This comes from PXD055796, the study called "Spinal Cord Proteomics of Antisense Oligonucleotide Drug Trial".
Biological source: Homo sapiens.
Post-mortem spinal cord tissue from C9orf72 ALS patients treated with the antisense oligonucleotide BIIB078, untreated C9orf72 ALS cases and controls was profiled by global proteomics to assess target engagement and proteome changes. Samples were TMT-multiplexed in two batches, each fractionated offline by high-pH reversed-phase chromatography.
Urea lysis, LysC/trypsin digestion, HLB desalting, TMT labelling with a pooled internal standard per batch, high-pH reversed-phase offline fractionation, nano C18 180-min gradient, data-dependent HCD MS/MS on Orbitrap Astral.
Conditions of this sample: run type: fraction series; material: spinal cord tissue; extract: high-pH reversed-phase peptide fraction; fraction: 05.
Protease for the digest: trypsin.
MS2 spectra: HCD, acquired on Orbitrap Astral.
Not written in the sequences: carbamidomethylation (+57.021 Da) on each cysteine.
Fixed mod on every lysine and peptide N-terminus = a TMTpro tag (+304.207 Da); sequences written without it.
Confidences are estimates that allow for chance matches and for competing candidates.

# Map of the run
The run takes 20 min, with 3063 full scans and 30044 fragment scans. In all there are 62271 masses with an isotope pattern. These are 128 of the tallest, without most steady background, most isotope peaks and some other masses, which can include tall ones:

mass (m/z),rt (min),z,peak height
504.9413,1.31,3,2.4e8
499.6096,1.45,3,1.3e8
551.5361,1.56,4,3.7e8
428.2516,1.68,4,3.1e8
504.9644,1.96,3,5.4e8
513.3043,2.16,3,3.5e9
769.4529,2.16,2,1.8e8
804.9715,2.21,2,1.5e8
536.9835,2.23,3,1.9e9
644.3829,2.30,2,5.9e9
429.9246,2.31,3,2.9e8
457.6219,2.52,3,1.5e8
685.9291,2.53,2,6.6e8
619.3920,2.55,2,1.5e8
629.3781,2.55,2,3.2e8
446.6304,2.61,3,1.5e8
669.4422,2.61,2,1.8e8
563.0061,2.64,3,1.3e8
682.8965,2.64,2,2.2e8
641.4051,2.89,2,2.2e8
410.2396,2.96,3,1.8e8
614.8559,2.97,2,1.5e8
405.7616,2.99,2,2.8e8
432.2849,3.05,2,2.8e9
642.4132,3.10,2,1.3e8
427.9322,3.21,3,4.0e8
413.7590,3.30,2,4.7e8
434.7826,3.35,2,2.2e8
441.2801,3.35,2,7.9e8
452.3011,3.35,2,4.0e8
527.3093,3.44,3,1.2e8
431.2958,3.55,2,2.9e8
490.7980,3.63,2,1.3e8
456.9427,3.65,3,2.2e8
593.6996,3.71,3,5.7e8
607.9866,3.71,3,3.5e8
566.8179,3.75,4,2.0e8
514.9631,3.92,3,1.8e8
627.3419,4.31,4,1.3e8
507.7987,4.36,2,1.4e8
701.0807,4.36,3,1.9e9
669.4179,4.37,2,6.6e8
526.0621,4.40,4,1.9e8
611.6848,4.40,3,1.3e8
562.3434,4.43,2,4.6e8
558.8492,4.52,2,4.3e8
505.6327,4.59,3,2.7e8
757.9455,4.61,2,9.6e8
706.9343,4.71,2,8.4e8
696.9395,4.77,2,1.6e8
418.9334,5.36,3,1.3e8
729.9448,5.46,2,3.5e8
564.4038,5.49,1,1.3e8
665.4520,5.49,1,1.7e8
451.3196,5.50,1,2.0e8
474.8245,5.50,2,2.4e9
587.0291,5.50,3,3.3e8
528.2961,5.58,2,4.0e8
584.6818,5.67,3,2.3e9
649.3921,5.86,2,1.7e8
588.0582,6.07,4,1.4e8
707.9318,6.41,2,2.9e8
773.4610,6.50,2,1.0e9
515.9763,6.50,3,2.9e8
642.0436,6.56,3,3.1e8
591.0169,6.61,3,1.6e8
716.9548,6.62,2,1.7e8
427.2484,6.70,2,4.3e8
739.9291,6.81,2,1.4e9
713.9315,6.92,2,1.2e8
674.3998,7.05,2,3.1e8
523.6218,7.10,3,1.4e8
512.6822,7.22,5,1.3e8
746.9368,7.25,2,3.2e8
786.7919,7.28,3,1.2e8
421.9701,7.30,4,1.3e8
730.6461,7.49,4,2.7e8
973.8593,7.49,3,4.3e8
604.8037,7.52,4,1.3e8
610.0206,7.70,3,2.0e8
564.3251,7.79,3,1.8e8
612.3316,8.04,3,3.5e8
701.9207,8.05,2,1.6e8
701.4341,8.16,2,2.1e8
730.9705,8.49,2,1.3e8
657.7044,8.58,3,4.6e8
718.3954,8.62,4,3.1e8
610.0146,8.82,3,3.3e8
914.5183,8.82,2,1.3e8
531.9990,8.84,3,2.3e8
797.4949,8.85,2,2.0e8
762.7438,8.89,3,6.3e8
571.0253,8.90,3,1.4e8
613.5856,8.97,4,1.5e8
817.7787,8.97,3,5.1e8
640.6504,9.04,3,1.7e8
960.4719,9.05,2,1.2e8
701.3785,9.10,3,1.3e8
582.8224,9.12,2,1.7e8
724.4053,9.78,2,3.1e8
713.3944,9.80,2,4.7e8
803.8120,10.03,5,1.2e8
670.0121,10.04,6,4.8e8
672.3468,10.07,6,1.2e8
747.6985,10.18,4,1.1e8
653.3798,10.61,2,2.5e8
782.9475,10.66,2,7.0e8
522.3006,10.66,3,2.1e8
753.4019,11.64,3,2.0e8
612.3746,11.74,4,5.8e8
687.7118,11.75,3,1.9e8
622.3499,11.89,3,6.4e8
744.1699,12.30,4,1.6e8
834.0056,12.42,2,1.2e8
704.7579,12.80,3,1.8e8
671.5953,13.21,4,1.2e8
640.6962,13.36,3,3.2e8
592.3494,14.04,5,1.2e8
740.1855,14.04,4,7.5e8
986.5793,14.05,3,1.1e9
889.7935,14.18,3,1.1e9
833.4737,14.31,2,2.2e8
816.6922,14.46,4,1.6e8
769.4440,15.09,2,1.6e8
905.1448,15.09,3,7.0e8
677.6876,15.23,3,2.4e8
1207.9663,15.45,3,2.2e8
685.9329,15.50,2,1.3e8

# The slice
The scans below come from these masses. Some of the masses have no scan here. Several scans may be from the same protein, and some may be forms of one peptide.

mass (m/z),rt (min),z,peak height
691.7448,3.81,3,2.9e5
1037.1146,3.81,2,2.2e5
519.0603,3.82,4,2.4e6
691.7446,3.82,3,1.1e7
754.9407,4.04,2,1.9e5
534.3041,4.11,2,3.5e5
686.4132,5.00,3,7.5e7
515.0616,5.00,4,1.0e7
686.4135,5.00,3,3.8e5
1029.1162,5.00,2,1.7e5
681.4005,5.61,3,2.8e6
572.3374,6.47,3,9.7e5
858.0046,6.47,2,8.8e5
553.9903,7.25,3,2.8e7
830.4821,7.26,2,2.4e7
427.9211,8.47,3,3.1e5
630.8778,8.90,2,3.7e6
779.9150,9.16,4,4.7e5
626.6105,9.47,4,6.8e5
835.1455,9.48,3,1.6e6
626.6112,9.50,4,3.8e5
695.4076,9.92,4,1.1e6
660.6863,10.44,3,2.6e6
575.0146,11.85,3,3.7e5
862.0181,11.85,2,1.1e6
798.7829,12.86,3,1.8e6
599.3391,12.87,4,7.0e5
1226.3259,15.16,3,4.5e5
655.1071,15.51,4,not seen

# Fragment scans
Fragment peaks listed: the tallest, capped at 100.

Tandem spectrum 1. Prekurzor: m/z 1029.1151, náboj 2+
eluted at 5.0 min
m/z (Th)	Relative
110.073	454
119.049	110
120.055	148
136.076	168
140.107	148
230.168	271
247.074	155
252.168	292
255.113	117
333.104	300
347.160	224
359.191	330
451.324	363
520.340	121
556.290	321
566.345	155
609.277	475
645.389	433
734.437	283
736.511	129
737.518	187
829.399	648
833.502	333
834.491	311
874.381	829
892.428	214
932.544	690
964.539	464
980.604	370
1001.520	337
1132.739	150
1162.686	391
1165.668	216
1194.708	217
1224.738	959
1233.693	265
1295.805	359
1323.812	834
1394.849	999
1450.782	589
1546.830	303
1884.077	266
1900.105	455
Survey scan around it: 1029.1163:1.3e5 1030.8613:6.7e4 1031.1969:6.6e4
Shortlist:
1. KNEIMVAPDK (prob. 0.99)
Interpreted peaks: 451.32 = y1, 566.35 = y2, 645.39 = y3-H2O, 734.44 = y4, 737.52 = b1, 833.50 = y5, 964.54 = y6, 980.60 = b3, 1224.74 = b5, 1295.81 = a6, 1323.81 = b6, 1394.85 = b7

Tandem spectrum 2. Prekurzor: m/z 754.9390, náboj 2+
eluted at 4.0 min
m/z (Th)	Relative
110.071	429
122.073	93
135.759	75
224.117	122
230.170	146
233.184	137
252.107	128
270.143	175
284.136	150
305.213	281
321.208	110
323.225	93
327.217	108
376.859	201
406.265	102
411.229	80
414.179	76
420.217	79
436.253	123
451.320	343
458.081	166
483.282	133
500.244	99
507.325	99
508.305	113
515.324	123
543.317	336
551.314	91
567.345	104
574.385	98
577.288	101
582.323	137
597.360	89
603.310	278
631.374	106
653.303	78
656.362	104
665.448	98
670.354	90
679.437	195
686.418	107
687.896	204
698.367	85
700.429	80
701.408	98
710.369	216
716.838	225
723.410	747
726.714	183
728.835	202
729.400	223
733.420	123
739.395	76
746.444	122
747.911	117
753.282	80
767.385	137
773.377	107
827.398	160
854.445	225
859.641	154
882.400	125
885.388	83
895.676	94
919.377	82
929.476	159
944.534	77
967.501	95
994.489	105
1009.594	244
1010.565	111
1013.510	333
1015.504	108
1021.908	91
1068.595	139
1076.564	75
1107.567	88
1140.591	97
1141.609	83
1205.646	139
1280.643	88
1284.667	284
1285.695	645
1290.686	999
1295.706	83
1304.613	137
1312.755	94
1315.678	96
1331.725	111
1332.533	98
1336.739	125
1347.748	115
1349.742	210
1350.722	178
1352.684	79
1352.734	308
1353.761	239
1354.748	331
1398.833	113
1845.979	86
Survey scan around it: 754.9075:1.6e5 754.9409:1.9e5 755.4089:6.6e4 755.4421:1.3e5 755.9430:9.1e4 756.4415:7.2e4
Shortlist: no reliable match

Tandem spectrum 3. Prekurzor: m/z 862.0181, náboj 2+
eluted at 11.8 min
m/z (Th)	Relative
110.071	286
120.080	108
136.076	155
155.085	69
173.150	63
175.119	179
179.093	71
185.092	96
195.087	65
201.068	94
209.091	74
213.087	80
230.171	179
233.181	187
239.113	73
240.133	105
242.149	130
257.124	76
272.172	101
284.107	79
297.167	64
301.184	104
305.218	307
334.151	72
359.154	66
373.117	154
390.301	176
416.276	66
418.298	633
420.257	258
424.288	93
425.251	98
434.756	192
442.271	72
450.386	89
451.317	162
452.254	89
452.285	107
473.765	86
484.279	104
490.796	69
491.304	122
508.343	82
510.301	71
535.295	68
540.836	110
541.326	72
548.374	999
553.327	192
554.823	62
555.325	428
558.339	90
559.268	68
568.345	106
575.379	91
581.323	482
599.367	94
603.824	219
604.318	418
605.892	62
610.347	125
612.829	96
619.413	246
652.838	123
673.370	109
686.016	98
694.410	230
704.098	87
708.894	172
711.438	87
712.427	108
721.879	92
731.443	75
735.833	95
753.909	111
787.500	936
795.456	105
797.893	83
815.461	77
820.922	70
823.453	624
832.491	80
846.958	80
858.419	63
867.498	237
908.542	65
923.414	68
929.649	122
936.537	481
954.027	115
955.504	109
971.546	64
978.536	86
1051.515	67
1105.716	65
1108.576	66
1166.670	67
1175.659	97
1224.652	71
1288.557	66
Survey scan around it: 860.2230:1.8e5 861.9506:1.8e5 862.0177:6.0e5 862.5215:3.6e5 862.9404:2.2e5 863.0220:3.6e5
Shortlist:
1. FEIELPAAPK (prob. 0.99)
Interpreted peaks: 120.08 = immonium F, 240.13 = PAA internal, 424.29 = a1, 451.32 = y1, 452.29 = b1, 548.37 = y2, 553.33 = a2, 581.32 = b2, 619.41 = y3, 694.41 = b3, 787.50 = y5, 795.46 = a4, 823.45 = b4, 908.54 = a5, 936.54 = b5, 1175.66 = b8

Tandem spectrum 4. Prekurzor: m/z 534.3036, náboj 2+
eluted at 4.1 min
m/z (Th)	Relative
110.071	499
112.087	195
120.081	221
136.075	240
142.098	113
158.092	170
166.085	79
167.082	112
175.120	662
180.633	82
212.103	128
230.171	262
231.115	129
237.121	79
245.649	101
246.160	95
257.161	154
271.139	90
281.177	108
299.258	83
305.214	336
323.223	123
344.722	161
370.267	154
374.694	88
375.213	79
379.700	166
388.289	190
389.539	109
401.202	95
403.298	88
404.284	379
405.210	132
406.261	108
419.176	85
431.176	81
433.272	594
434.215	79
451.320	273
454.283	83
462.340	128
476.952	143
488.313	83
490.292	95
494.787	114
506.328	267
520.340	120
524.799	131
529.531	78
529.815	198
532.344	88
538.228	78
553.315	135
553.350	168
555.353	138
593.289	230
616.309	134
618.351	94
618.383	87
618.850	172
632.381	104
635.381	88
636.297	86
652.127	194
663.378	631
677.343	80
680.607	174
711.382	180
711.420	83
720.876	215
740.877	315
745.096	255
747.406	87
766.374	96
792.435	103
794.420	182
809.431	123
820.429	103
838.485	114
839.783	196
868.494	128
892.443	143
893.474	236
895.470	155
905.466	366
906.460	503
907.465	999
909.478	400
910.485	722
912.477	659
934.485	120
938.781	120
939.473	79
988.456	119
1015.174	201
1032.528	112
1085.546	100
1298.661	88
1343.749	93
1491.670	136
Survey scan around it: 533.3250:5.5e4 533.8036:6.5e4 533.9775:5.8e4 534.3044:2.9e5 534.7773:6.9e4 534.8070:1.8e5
Shortlist:
1. VAGMMVR (prob. 0.90)
Interpreted peaks: 112.09 = immonium R-NH3, 158.09 = y1-NH3, 175.12 = y1, 257.16 = y2-NH3, 305.21 = cleaved tag, 404.28 = b1, 532.34 = b3, 593.29 = y5, 635.38 = a4, 663.38 = b4, 794.42 = b5, 893.47 = b6

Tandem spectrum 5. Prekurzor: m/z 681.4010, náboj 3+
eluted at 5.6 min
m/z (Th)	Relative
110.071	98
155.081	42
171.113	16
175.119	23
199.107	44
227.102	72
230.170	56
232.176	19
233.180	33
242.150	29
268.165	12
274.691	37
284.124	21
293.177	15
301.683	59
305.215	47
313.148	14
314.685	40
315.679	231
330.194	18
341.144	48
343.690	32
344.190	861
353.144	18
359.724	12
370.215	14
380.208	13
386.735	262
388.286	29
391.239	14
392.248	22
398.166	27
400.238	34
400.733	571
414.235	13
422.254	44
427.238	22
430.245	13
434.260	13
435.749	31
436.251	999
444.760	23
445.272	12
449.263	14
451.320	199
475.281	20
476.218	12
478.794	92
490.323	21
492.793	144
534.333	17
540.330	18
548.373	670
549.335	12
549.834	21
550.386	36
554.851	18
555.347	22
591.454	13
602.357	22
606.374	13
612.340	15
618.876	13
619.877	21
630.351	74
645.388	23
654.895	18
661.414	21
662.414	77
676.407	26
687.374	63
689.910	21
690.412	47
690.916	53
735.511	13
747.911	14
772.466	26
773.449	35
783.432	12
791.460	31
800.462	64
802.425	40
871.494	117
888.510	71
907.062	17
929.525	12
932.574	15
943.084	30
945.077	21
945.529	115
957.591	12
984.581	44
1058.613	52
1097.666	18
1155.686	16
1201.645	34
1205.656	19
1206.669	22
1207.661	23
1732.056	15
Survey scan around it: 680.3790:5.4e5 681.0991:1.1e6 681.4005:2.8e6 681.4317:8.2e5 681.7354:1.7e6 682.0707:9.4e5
Shortlist:
1. STHGLAILGPENPK (prob. 0.99)
Interpreted peaks: 110.07 = immonium H, 155.08 = GP internal, 171.11 = GL internal, 199.11 = PE-CO internal, 227.10 = PE internal, 242.15 = GLA internal, 268.17 = LGP internal, 274.69 = y2 2+, 284.12 = GPE internal, 305.22 = cleaved tag, 315.68 = b3 2+, 341.14 = PEN internal, 344.19 = b4 2+, 392.25 = b1, 398.17 = GPEN internal, 400.73 = b5 2+, 435.75 = y5-H2O 2+, 436.25 = b6 2+, 444.76 = y5 2+, 451.32 = y1, 475.28 = b2-H2O, 492.79 = b7 2+, 540.33 = b8-H2O 2+, 548.37 = y2, 549.34 = b8 2+, 602.36 = a3, 612.34 = b3-H2O, 630.35 = b3, 645.39 = y3-NH3, 662.41 = y3, 687.37 = b4, 747.91 = b12 2+, 772.47 = a5, 773.45 = y4-H2O, 791.46 = y4, 800.46 = b5, 871.49 = b6, 888.51 = y5, 945.53 = y6, 984.58 = b7, 1058.61 = y7, 1097.67 = b8

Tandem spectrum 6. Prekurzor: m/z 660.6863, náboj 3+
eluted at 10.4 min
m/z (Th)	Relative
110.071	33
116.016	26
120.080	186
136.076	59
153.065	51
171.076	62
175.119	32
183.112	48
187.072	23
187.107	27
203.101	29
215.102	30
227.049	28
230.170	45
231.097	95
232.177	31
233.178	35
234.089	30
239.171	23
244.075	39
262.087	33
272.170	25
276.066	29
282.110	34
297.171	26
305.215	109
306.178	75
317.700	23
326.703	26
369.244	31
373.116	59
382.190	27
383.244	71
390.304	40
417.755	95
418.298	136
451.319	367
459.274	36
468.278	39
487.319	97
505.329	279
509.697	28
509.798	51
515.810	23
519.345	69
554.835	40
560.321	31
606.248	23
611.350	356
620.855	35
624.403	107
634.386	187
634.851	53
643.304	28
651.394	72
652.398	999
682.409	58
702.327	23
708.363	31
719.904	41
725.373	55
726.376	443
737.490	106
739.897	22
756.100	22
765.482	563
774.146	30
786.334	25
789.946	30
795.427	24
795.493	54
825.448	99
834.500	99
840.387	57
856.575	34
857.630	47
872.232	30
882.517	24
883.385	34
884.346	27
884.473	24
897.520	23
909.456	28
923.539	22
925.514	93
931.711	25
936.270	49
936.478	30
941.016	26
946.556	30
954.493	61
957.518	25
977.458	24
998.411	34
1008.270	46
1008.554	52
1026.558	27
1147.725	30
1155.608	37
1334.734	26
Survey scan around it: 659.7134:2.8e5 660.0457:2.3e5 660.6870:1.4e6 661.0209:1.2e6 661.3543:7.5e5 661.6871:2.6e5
Shortlist:
1. LSFICTEVDCK (prob. 0.99)
Interpreted peaks: 120.08 = immonium F, 187.11 = VD-CO internal, 203.10 = TE-CO internal, 215.10 = VD internal, 231.10 = TE internal, 234.09 = CT-CO internal, 244.08 = CT-H2O internal, 262.09 = CT internal, 276.07 = DC internal, 305.22 = cleaved tag, 306.18 = y2 2+, 390.30 = a1, 418.30 = b1, 451.32 = y1, 487.32 = b2-H2O, 505.33 = b2, 611.35 = y2, 624.40 = a3, 634.39 = b3-H2O, 652.40 = b3, 708.36 = y3-H2O, 726.38 = y3, 737.49 = a4, 765.48 = b4, 825.45 = y4, 897.52 = a5, 925.51 = b5, 936.48 = y5-H2O, 954.49 = y5, 1008.55 = b6-H2O, 1026.56 = b6, 1155.61 = b7

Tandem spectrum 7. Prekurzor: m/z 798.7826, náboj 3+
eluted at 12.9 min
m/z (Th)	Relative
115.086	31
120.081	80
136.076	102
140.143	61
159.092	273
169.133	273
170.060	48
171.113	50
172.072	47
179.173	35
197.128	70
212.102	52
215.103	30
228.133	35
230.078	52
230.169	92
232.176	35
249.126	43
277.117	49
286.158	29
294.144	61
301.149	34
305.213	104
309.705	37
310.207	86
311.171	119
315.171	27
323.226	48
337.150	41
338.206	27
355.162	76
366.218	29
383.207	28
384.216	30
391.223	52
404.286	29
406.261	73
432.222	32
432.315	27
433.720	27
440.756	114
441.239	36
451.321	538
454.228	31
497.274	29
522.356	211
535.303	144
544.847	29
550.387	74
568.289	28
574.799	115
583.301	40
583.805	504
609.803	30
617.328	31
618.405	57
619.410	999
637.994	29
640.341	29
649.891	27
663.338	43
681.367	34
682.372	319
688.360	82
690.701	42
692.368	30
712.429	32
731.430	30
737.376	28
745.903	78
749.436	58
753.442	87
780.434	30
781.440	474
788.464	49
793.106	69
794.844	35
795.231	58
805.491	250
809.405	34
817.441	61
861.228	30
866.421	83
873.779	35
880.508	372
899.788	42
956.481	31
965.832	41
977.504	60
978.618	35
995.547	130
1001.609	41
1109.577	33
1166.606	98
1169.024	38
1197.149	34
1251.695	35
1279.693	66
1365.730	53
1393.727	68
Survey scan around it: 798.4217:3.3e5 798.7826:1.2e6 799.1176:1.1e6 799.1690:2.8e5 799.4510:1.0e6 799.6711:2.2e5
Shortlist:
1. TEFVVDNGLNPVWPAK (prob. 0.99)
Interpreted peaks: 120.08 = immonium F, 159.09 = immonium W, 169.13 = PV-CO internal, 171.11 = GL internal, 172.07 = NG internal, 197.13 = PV internal, 212.10 = NP internal, 215.10 = VD internal, 228.13 = LN internal, 230.08 = DN internal, 277.12 = EF internal, 305.21 = cleaved tag, 310.21 = y3 2+, 311.17 = NPV internal, 383.21 = PVW internal, 406.26 = b1, 451.32 = y1, 522.36 = y2, 535.30 = b2, 619.41 = y3, 682.37 = b3, 753.44 = a4, 781.44 = b4, 788.46 = y4-NH3, 793.11 = prec-NH3 3+, 805.49 = y4, 880.51 = b5, 995.55 = b6, 1001.61 = y6, 1109.58 = b7, 1166.61 = b8, 1251.70 = a9, 1279.69 = b9, 1365.73 = a10, 1393.73 = b10

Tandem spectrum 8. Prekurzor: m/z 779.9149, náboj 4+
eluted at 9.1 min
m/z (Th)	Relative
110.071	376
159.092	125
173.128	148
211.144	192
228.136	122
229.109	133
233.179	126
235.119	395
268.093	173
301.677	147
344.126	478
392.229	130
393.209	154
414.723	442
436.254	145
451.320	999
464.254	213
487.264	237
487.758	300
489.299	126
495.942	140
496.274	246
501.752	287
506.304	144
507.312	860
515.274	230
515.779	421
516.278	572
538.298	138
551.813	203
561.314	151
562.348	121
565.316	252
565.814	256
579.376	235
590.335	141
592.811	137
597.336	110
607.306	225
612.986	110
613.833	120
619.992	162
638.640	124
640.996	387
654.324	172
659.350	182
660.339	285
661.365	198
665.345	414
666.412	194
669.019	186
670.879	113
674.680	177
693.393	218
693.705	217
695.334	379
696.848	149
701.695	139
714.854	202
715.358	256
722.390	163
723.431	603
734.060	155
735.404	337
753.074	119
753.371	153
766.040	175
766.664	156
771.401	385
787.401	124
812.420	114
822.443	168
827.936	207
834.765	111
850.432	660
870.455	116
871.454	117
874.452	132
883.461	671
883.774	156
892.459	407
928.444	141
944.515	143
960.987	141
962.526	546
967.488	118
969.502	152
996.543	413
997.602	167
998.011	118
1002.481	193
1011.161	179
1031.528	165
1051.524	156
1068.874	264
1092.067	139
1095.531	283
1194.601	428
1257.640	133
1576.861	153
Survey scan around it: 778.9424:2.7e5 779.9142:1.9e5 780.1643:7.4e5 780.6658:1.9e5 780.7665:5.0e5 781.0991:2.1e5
Shortlist:
1. TTPMDSTGVPHILEHTVLCGSQK (prob. 0.99)
Interpreted peaks: 110.07 = immonium H, 344.13 = PMD internal, 451.32 = y1, 489.30 = b2-H2O, 507.31 = b2, 562.35 = y2-NH3, 579.38 = y2, 641.00 = b15 3+, 666.41 = y3, 674.68 = b16 3+, 693.71 = y16 3+, 714.85 = b11 2+, 715.36 = b11 2+ M+1, 723.43 = y4, 735.40 = b4, 771.40 = b12 2+, 827.94 = b13 2+, 850.43 = b5, 883.46 = y5, 892.46 = b14 2+, 960.99 = b15 2+, 996.54 = y6, 1095.53 = b8, 1194.60 = b9

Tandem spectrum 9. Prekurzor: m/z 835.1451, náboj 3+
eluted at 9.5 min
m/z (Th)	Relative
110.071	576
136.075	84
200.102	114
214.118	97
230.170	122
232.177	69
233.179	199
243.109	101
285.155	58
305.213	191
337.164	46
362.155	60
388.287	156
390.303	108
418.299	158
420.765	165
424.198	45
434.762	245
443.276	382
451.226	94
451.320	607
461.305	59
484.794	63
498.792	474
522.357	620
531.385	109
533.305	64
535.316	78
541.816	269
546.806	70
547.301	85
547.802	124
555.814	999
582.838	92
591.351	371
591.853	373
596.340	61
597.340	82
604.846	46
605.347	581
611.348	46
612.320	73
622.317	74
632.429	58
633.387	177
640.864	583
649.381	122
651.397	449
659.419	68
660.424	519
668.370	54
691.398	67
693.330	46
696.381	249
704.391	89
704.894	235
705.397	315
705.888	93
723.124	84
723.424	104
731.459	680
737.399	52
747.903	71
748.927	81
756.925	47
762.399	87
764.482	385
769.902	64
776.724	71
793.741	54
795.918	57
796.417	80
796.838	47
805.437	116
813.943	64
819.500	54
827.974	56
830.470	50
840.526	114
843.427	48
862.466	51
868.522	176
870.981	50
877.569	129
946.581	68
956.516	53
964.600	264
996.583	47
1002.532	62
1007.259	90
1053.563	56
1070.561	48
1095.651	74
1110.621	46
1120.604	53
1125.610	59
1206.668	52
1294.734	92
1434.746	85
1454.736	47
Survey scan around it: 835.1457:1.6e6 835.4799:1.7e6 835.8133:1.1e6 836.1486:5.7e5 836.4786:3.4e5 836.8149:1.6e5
Shortlist:
1. ILEAHQNVAQMSLIEAK (prob. 0.99)
Interpreted peaks: 110.07 = immonium H, 200.10 = AQ internal, 214.12 = NV internal, 243.11 = QN internal, 285.16 = NVA internal, 305.21 = cleaved tag, 337.16 = AHQ internal, 390.30 = a1, 418.30 = b1, 434.76 = b5 2+, 451.23 = LEAH internal, 451.32 = y1, 498.79 = b6 2+, 522.36 = y2, 531.39 = b2, 546.81 = b7-H2O 2+, 547.30 = b7-NH3 2+, 555.81 = b7 2+, 596.34 = b8-H2O 2+, 605.35 = b8 2+, 632.43 = a3, 633.39 = y3-H2O, 640.86 = b9 2+, 651.40 = y3, 660.42 = b3, 696.38 = b10-NH3 2+, 704.89 = b10 2+, 705.40 = b10 2+ M+1, 731.46 = b4, 764.48 = y4, 813.94 = b12 2+, 840.53 = a5, 868.52 = b5, 877.57 = y5, 946.58 = y6-H2O, 964.60 = y6, 996.58 = b6, 1095.65 = y7, 1110.62 = b7, 1206.67 = y8-NH3, 1294.73 = y9

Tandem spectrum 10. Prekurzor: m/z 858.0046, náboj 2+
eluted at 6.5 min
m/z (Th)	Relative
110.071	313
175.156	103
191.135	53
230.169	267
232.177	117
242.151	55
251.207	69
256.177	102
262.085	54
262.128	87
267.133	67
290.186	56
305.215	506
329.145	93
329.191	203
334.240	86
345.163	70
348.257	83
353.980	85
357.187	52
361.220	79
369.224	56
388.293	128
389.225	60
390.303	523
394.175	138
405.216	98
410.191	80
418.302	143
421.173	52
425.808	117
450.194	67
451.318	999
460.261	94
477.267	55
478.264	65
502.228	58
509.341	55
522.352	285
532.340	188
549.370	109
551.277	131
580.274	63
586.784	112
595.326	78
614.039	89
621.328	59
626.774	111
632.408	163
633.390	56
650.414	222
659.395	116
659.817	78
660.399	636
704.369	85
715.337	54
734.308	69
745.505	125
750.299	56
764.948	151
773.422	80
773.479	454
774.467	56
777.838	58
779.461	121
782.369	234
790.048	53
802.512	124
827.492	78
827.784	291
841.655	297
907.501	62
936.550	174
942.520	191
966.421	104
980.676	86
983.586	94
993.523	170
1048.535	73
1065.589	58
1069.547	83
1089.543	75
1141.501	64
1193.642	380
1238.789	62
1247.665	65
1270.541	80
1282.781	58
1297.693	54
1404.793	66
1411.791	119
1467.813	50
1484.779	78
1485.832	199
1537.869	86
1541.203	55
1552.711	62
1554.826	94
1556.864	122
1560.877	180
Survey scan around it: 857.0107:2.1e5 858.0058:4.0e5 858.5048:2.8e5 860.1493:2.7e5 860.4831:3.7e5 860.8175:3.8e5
Shortlist:
1. INQLYEQAK (prob. 0.99)
Interpreted peaks: 305.22 = cleaved tag, 329.15 = EQA internal, 390.30 = a1, 405.22 = QLY internal, 418.30 = b1, 421.17 = YEQ internal, 451.32 = y1, 522.35 = y2, 532.34 = b2, 632.41 = a3, 633.39 = y3-NH3, 650.41 = y3, 660.40 = b3, 773.48 = b4, 779.46 = y4, 936.55 = b5, 942.52 = y5, 1065.59 = b6, 1193.64 = b7, 1247.67 = b8-NH3, 1297.69 = y8

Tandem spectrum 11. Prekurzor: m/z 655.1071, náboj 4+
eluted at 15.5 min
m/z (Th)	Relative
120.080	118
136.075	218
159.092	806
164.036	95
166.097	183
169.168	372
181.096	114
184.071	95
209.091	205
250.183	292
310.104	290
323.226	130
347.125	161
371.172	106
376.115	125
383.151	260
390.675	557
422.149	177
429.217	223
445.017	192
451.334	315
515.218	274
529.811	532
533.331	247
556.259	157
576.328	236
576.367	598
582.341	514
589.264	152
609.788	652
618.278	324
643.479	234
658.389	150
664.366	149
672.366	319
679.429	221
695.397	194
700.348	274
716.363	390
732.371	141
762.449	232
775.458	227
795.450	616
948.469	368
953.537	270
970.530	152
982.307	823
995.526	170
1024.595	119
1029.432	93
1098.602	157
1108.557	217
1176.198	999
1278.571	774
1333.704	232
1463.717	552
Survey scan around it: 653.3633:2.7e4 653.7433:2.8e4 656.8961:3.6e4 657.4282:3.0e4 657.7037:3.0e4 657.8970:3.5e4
Shortlist:
1. GLTWLMEDTLQAPTPLQIER picked at isotope +1 (prob. 0.60)
Interpreted peaks: 159.09 = immonium W, 576.37 = b3, 658.39 = y5, 762.45 = b4, 953.54 = y8, 1024.60 = y9, 1333.70 = b9-H2O

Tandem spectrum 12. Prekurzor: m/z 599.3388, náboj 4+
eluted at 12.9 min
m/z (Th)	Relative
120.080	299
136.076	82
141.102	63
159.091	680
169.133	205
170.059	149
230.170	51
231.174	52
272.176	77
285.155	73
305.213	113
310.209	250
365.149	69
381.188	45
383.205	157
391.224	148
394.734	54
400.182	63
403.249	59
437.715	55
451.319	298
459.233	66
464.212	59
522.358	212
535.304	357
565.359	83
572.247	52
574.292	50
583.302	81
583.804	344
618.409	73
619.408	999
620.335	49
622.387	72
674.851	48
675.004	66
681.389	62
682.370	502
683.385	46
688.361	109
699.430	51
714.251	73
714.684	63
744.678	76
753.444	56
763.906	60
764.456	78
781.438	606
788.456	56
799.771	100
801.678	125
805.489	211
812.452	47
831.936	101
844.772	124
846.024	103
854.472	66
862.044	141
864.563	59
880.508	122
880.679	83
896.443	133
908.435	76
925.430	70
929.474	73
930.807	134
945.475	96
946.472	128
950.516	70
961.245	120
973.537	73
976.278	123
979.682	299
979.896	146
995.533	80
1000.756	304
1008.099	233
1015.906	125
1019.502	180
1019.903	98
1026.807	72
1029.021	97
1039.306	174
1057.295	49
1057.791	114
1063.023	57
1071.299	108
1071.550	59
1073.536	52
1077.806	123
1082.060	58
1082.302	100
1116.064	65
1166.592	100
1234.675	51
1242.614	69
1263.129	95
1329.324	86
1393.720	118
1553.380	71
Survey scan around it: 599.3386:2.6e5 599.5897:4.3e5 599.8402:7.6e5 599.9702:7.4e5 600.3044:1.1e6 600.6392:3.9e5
Same neutral mass as scan 7, in a different charge state and at about the same time. The peaks in common include scan 7's b6, b8, b10, y1, y2, y3, y3 2+ and y4.
Shortlist:
1. TEFVVDNGLNPVWPAK (prob. 0.99)
Interpreted peaks: 120.08 = immonium F, 159.09 = immonium W, 285.16 = NGL internal, 305.21 = cleaved tag, 310.21 = y3 2+, 383.21 = PVW internal, 394.73 = y4-NH3 2+, 400.18 = DNGL internal, 403.25 = y4 2+, 451.32 = y1, 522.36 = y2, 535.30 = b2, 619.41 = y3, 682.37 = b3, 753.44 = a4, 781.44 = b4, 788.46 = y4-NH3, 805.49 = y4, 880.51 = b5, 995.53 = b6, 1166.59 = b8, 1393.72 = b10

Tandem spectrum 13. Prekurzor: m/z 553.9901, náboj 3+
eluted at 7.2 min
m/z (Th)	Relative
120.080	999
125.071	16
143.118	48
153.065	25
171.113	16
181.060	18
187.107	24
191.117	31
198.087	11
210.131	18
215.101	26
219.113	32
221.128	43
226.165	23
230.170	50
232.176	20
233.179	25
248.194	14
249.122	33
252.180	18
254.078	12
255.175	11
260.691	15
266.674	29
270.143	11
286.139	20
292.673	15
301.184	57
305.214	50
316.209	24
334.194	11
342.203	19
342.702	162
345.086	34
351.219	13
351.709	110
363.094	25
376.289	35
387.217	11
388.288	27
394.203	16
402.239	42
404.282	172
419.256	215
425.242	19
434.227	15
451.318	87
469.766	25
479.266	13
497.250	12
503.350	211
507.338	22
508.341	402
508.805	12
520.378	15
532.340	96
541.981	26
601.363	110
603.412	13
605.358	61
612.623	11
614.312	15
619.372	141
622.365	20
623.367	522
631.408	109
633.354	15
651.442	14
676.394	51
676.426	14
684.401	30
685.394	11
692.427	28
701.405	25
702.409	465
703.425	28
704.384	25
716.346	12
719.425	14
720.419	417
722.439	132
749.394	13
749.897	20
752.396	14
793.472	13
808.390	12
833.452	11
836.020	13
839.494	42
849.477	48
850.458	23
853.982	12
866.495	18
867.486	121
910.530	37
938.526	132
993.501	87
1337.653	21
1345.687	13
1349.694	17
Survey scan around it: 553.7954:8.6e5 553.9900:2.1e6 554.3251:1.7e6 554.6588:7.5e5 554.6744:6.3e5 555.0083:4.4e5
Shortlist:
1. NLSTFAVDGK (prob. 0.99)
Interpreted peaks: 120.08 = immonium F, 143.12 = AV-CO internal, 171.11 = AV internal, 187.11 = VD-CO internal, 191.12 = FA-CO internal, 215.10 = VD internal, 219.11 = FA internal, 221.13 = TF-CO internal, 226.17 = y1 2+, 249.12 = TF internal, 286.14 = AVD internal, 305.21 = cleaved tag, 419.26 = b1, 451.32 = y1, 508.34 = y2, 532.34 = b2, 601.36 = b3-H2O, 605.36 = y3-H2O, 619.37 = b3, 623.37 = y3, 692.43 = a4, 702.41 = b4-H2O, 720.42 = b4, 722.44 = y4, 793.47 = y5, 839.49 = a5, 849.48 = b5-H2O, 850.46 = b5-NH3, 867.49 = b5, 910.53 = a6, 938.53 = b6

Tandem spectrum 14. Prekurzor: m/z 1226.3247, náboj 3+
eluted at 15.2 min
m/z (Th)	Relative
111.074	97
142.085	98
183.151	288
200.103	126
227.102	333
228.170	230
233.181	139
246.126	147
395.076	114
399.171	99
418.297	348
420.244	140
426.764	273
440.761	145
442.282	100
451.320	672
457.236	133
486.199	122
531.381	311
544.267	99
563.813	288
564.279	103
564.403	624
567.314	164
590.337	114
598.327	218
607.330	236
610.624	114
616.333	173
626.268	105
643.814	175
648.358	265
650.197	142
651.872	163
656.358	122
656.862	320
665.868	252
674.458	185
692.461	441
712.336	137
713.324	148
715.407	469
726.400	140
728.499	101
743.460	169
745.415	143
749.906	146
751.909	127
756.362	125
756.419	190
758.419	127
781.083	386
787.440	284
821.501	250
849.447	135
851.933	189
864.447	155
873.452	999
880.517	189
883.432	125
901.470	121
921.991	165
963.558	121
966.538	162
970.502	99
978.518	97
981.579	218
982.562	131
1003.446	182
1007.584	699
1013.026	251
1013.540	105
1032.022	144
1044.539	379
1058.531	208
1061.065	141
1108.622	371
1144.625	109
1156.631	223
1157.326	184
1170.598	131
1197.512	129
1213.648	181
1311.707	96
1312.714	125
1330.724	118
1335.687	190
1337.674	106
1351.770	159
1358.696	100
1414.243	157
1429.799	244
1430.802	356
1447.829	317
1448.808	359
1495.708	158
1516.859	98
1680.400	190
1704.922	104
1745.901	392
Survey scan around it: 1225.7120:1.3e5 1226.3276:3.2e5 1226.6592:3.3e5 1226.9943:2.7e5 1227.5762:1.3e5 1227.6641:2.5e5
Shortlist:
1. LLPDHTYSVVSGGDPLCIPELTWEQLK picked at isotope +1 (prob. 0.99)
Interpreted peaks: 227.10 = PE internal, 418.30 = b1, 440.76 = b5 2+, 451.32 = y1, 486.20 = DPLC internal, 531.38 = b2, 563.81 = b7-H2O 2+, 564.40 = y2, 607.33 = b8-H2O 2+, 616.33 = b8 2+, 656.86 = b9-H2O 2+, 665.87 = b9 2+, 692.46 = y3, 715.41 = b10 2+, 743.46 = b4, 749.91 = b11-H2O 2+, 787.44 = b12 2+, 821.50 = y4, 864.45 = b14-H2O 2+, 873.45 = b14 2+, 880.52 = b5, 921.99 = b15 2+, 963.56 = b6-H2O, 978.52 = b16 2+, 981.58 = b6, 1007.58 = y5, 1058.53 = b17 2+, 1108.62 = y6, 1144.63 = b7, 1213.65 = b8-H2O, 1312.71 = b9-H2O, 1330.72 = b9, 1429.80 = b10, 1430.80 = y9-NH3, 1447.83 = y9, 1745.90 = b14

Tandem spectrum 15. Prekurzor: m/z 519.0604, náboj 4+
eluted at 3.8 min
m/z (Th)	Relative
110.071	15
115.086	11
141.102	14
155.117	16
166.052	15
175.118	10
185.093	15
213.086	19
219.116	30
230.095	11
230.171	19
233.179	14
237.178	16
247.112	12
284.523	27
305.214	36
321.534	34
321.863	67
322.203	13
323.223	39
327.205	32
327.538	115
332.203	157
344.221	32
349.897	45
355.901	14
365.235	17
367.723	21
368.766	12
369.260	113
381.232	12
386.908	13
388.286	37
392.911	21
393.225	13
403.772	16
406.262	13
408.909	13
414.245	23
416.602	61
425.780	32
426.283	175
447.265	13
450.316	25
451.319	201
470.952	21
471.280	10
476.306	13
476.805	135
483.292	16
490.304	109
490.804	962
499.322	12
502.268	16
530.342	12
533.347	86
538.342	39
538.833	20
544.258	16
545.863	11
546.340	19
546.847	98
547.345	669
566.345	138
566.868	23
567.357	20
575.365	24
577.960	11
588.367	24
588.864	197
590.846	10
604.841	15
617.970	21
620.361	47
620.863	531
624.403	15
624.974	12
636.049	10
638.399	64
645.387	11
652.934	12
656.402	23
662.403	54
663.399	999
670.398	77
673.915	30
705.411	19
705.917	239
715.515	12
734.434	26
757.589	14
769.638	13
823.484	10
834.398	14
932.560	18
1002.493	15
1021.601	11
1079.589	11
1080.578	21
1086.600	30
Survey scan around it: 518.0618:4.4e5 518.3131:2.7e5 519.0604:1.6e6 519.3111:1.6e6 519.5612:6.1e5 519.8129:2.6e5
Against scan 1, this peptide measures about 16.00 Da heavier. Shared peaks include that scan's y1, y2 and y4.
Shortlist:
1. KNEIM(+15.99)VAPDK (prob. 0.99)
Interpreted peaks: 185.09 = PD-CO internal, 213.09 = PD internal, 219.12 = M(+15.99)V-CO internal, 247.11 = M(+15.99)V internal, 305.21 = cleaved tag, 332.20 = y3 2+, 367.72 = y4 2+, 369.26 = b1 2+, 426.28 = b2 2+, 451.32 = y1, 490.80 = b3 2+, 538.34 = b4-H2O 2+, 538.83 = b4-NH3 2+, 547.35 = b4 2+, 566.35 = y2, 620.86 = b5 2+, 645.39 = y3-H2O, 663.40 = y3, 670.40 = b6 2+, 705.92 = b7 2+, 734.43 = y4

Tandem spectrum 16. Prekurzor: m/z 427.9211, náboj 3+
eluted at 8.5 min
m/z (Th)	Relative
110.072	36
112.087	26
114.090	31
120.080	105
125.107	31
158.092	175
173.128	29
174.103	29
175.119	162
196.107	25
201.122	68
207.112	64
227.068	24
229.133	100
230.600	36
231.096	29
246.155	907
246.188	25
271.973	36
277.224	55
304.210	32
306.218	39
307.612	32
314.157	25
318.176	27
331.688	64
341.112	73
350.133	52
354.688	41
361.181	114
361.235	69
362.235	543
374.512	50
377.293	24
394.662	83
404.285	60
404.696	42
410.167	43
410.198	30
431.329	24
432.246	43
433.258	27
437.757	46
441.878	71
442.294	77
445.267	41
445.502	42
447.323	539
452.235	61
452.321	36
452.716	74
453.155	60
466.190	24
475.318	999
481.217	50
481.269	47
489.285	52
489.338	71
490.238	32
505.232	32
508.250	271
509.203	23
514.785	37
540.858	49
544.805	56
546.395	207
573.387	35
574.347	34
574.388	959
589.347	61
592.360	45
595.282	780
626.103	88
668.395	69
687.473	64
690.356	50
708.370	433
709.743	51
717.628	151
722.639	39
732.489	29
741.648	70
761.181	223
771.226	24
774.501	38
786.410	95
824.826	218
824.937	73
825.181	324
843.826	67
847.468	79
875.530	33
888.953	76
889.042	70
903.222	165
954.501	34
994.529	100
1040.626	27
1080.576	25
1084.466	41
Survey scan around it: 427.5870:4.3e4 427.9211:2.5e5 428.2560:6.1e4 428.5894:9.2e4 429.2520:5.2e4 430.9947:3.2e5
Shortlist:
1. GIVISFDAR (prob. 0.99)
Interpreted peaks: 112.09 = immonium R-NH3, 120.08 = immonium F, 158.09 = y1-NH3, 173.13 = IS-CO internal, 175.12 = y1, 201.12 = IS internal, 246.16 = y2, 350.13 = SFD internal, 354.69 = y6 2+, 361.18 = y3, 362.24 = b1, 447.32 = a2, 475.32 = b2, 490.24 = y4-H2O, 508.25 = y4, 546.40 = a3, 574.39 = b3, 595.28 = y5, 687.47 = b4, 690.36 = y6-H2O, 708.37 = y6, 774.50 = b5

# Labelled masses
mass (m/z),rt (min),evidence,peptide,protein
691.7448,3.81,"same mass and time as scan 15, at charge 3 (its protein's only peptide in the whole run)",KNEIM(+15.99)VAPDK,DYNLRB1 (rests on one peptide)
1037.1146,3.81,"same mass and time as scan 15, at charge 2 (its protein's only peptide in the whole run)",KNEIM(+15.99)VAPDK,DYNLRB1 (rests on one peptide)
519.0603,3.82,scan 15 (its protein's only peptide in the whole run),KNEIM(+15.99)VAPDK,DYNLRB1 (rests on one peptide)
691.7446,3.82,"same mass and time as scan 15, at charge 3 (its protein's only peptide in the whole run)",KNEIM(+15.99)VAPDK,DYNLRB1 (rests on one peptide)
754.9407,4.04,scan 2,no label,-
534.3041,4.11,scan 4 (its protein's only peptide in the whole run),VAGMMVR,DICER1 (rests on one peptide)
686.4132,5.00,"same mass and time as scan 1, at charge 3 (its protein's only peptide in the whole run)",KNEIMVAPDK,DYNLRB1 (rests on one peptide)
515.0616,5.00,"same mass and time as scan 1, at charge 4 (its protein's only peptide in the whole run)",KNEIMVAPDK,DYNLRB1 (rests on one peptide)
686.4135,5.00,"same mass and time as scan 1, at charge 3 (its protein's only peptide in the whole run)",KNEIMVAPDK,DYNLRB1 (rests on one peptide)
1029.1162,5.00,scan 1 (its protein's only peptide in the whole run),KNEIMVAPDK,DYNLRB1 (rests on one peptide)
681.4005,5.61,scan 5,STHGLAILGPENPK,PITRM1
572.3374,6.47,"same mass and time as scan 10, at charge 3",INQLYEQAK,FERMT2
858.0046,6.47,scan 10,INQLYEQAK,FERMT2
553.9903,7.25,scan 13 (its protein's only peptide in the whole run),NLSTFAVDGK,GATD3 (rests on one peptide)
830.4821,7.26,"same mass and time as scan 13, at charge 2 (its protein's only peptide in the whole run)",NLSTFAVDGK,GATD3 (rests on one peptide)
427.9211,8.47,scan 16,GIVISFDAR,PGM2
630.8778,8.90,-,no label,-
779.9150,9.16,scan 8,TTPMDSTGVPHILEHTVLCGSQK,PITRM1
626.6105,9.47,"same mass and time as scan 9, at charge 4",ILEAHQNVAQMSLIEAK,FERMT2
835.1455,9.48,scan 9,ILEAHQNVAQMSLIEAK,FERMT2
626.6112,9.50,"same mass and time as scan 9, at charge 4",ILEAHQNVAQMSLIEAK,FERMT2
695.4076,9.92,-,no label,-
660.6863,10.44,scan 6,LSFICTEVDCK,FERMT2
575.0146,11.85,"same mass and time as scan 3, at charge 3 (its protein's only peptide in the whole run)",FEIELPAAPK,RMC1 (rests on one peptide)
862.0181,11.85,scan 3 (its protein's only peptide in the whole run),FEIELPAAPK,RMC1 (rests on one peptide)
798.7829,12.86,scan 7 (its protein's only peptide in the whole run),TEFVVDNGLNPVWPAK,PLCG1 (rests on one peptide)
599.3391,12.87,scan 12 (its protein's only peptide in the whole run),TEFVVDNGLNPVWPAK,PLCG1 (rests on one peptide)
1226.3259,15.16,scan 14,LLPDHTYSVVSGGDPLCIPELTWEQLK picked at isotope +1,PITRM1
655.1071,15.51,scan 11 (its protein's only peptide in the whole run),GLTWLMEDTLQAPTPLQIER picked at isotope +1 (uncertain),"PLCG1, if the peptide is right (rests on one peptide)"

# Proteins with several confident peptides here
- Scans 5, 8 and 14: 3 peptides of Presequence protease, mitochondrial (PITRM1, Q5JRX3). These scans cover residues 94-116, 225-251 and 1014-1027 of its 1037 residues.
- Scans 6, 9 and 10: 3 peptides of Fermitin family homolog 2 (FERMT2, Q96AC1). These scans cover residues 291-299, 539-555 and 634-644 of its 680 residues.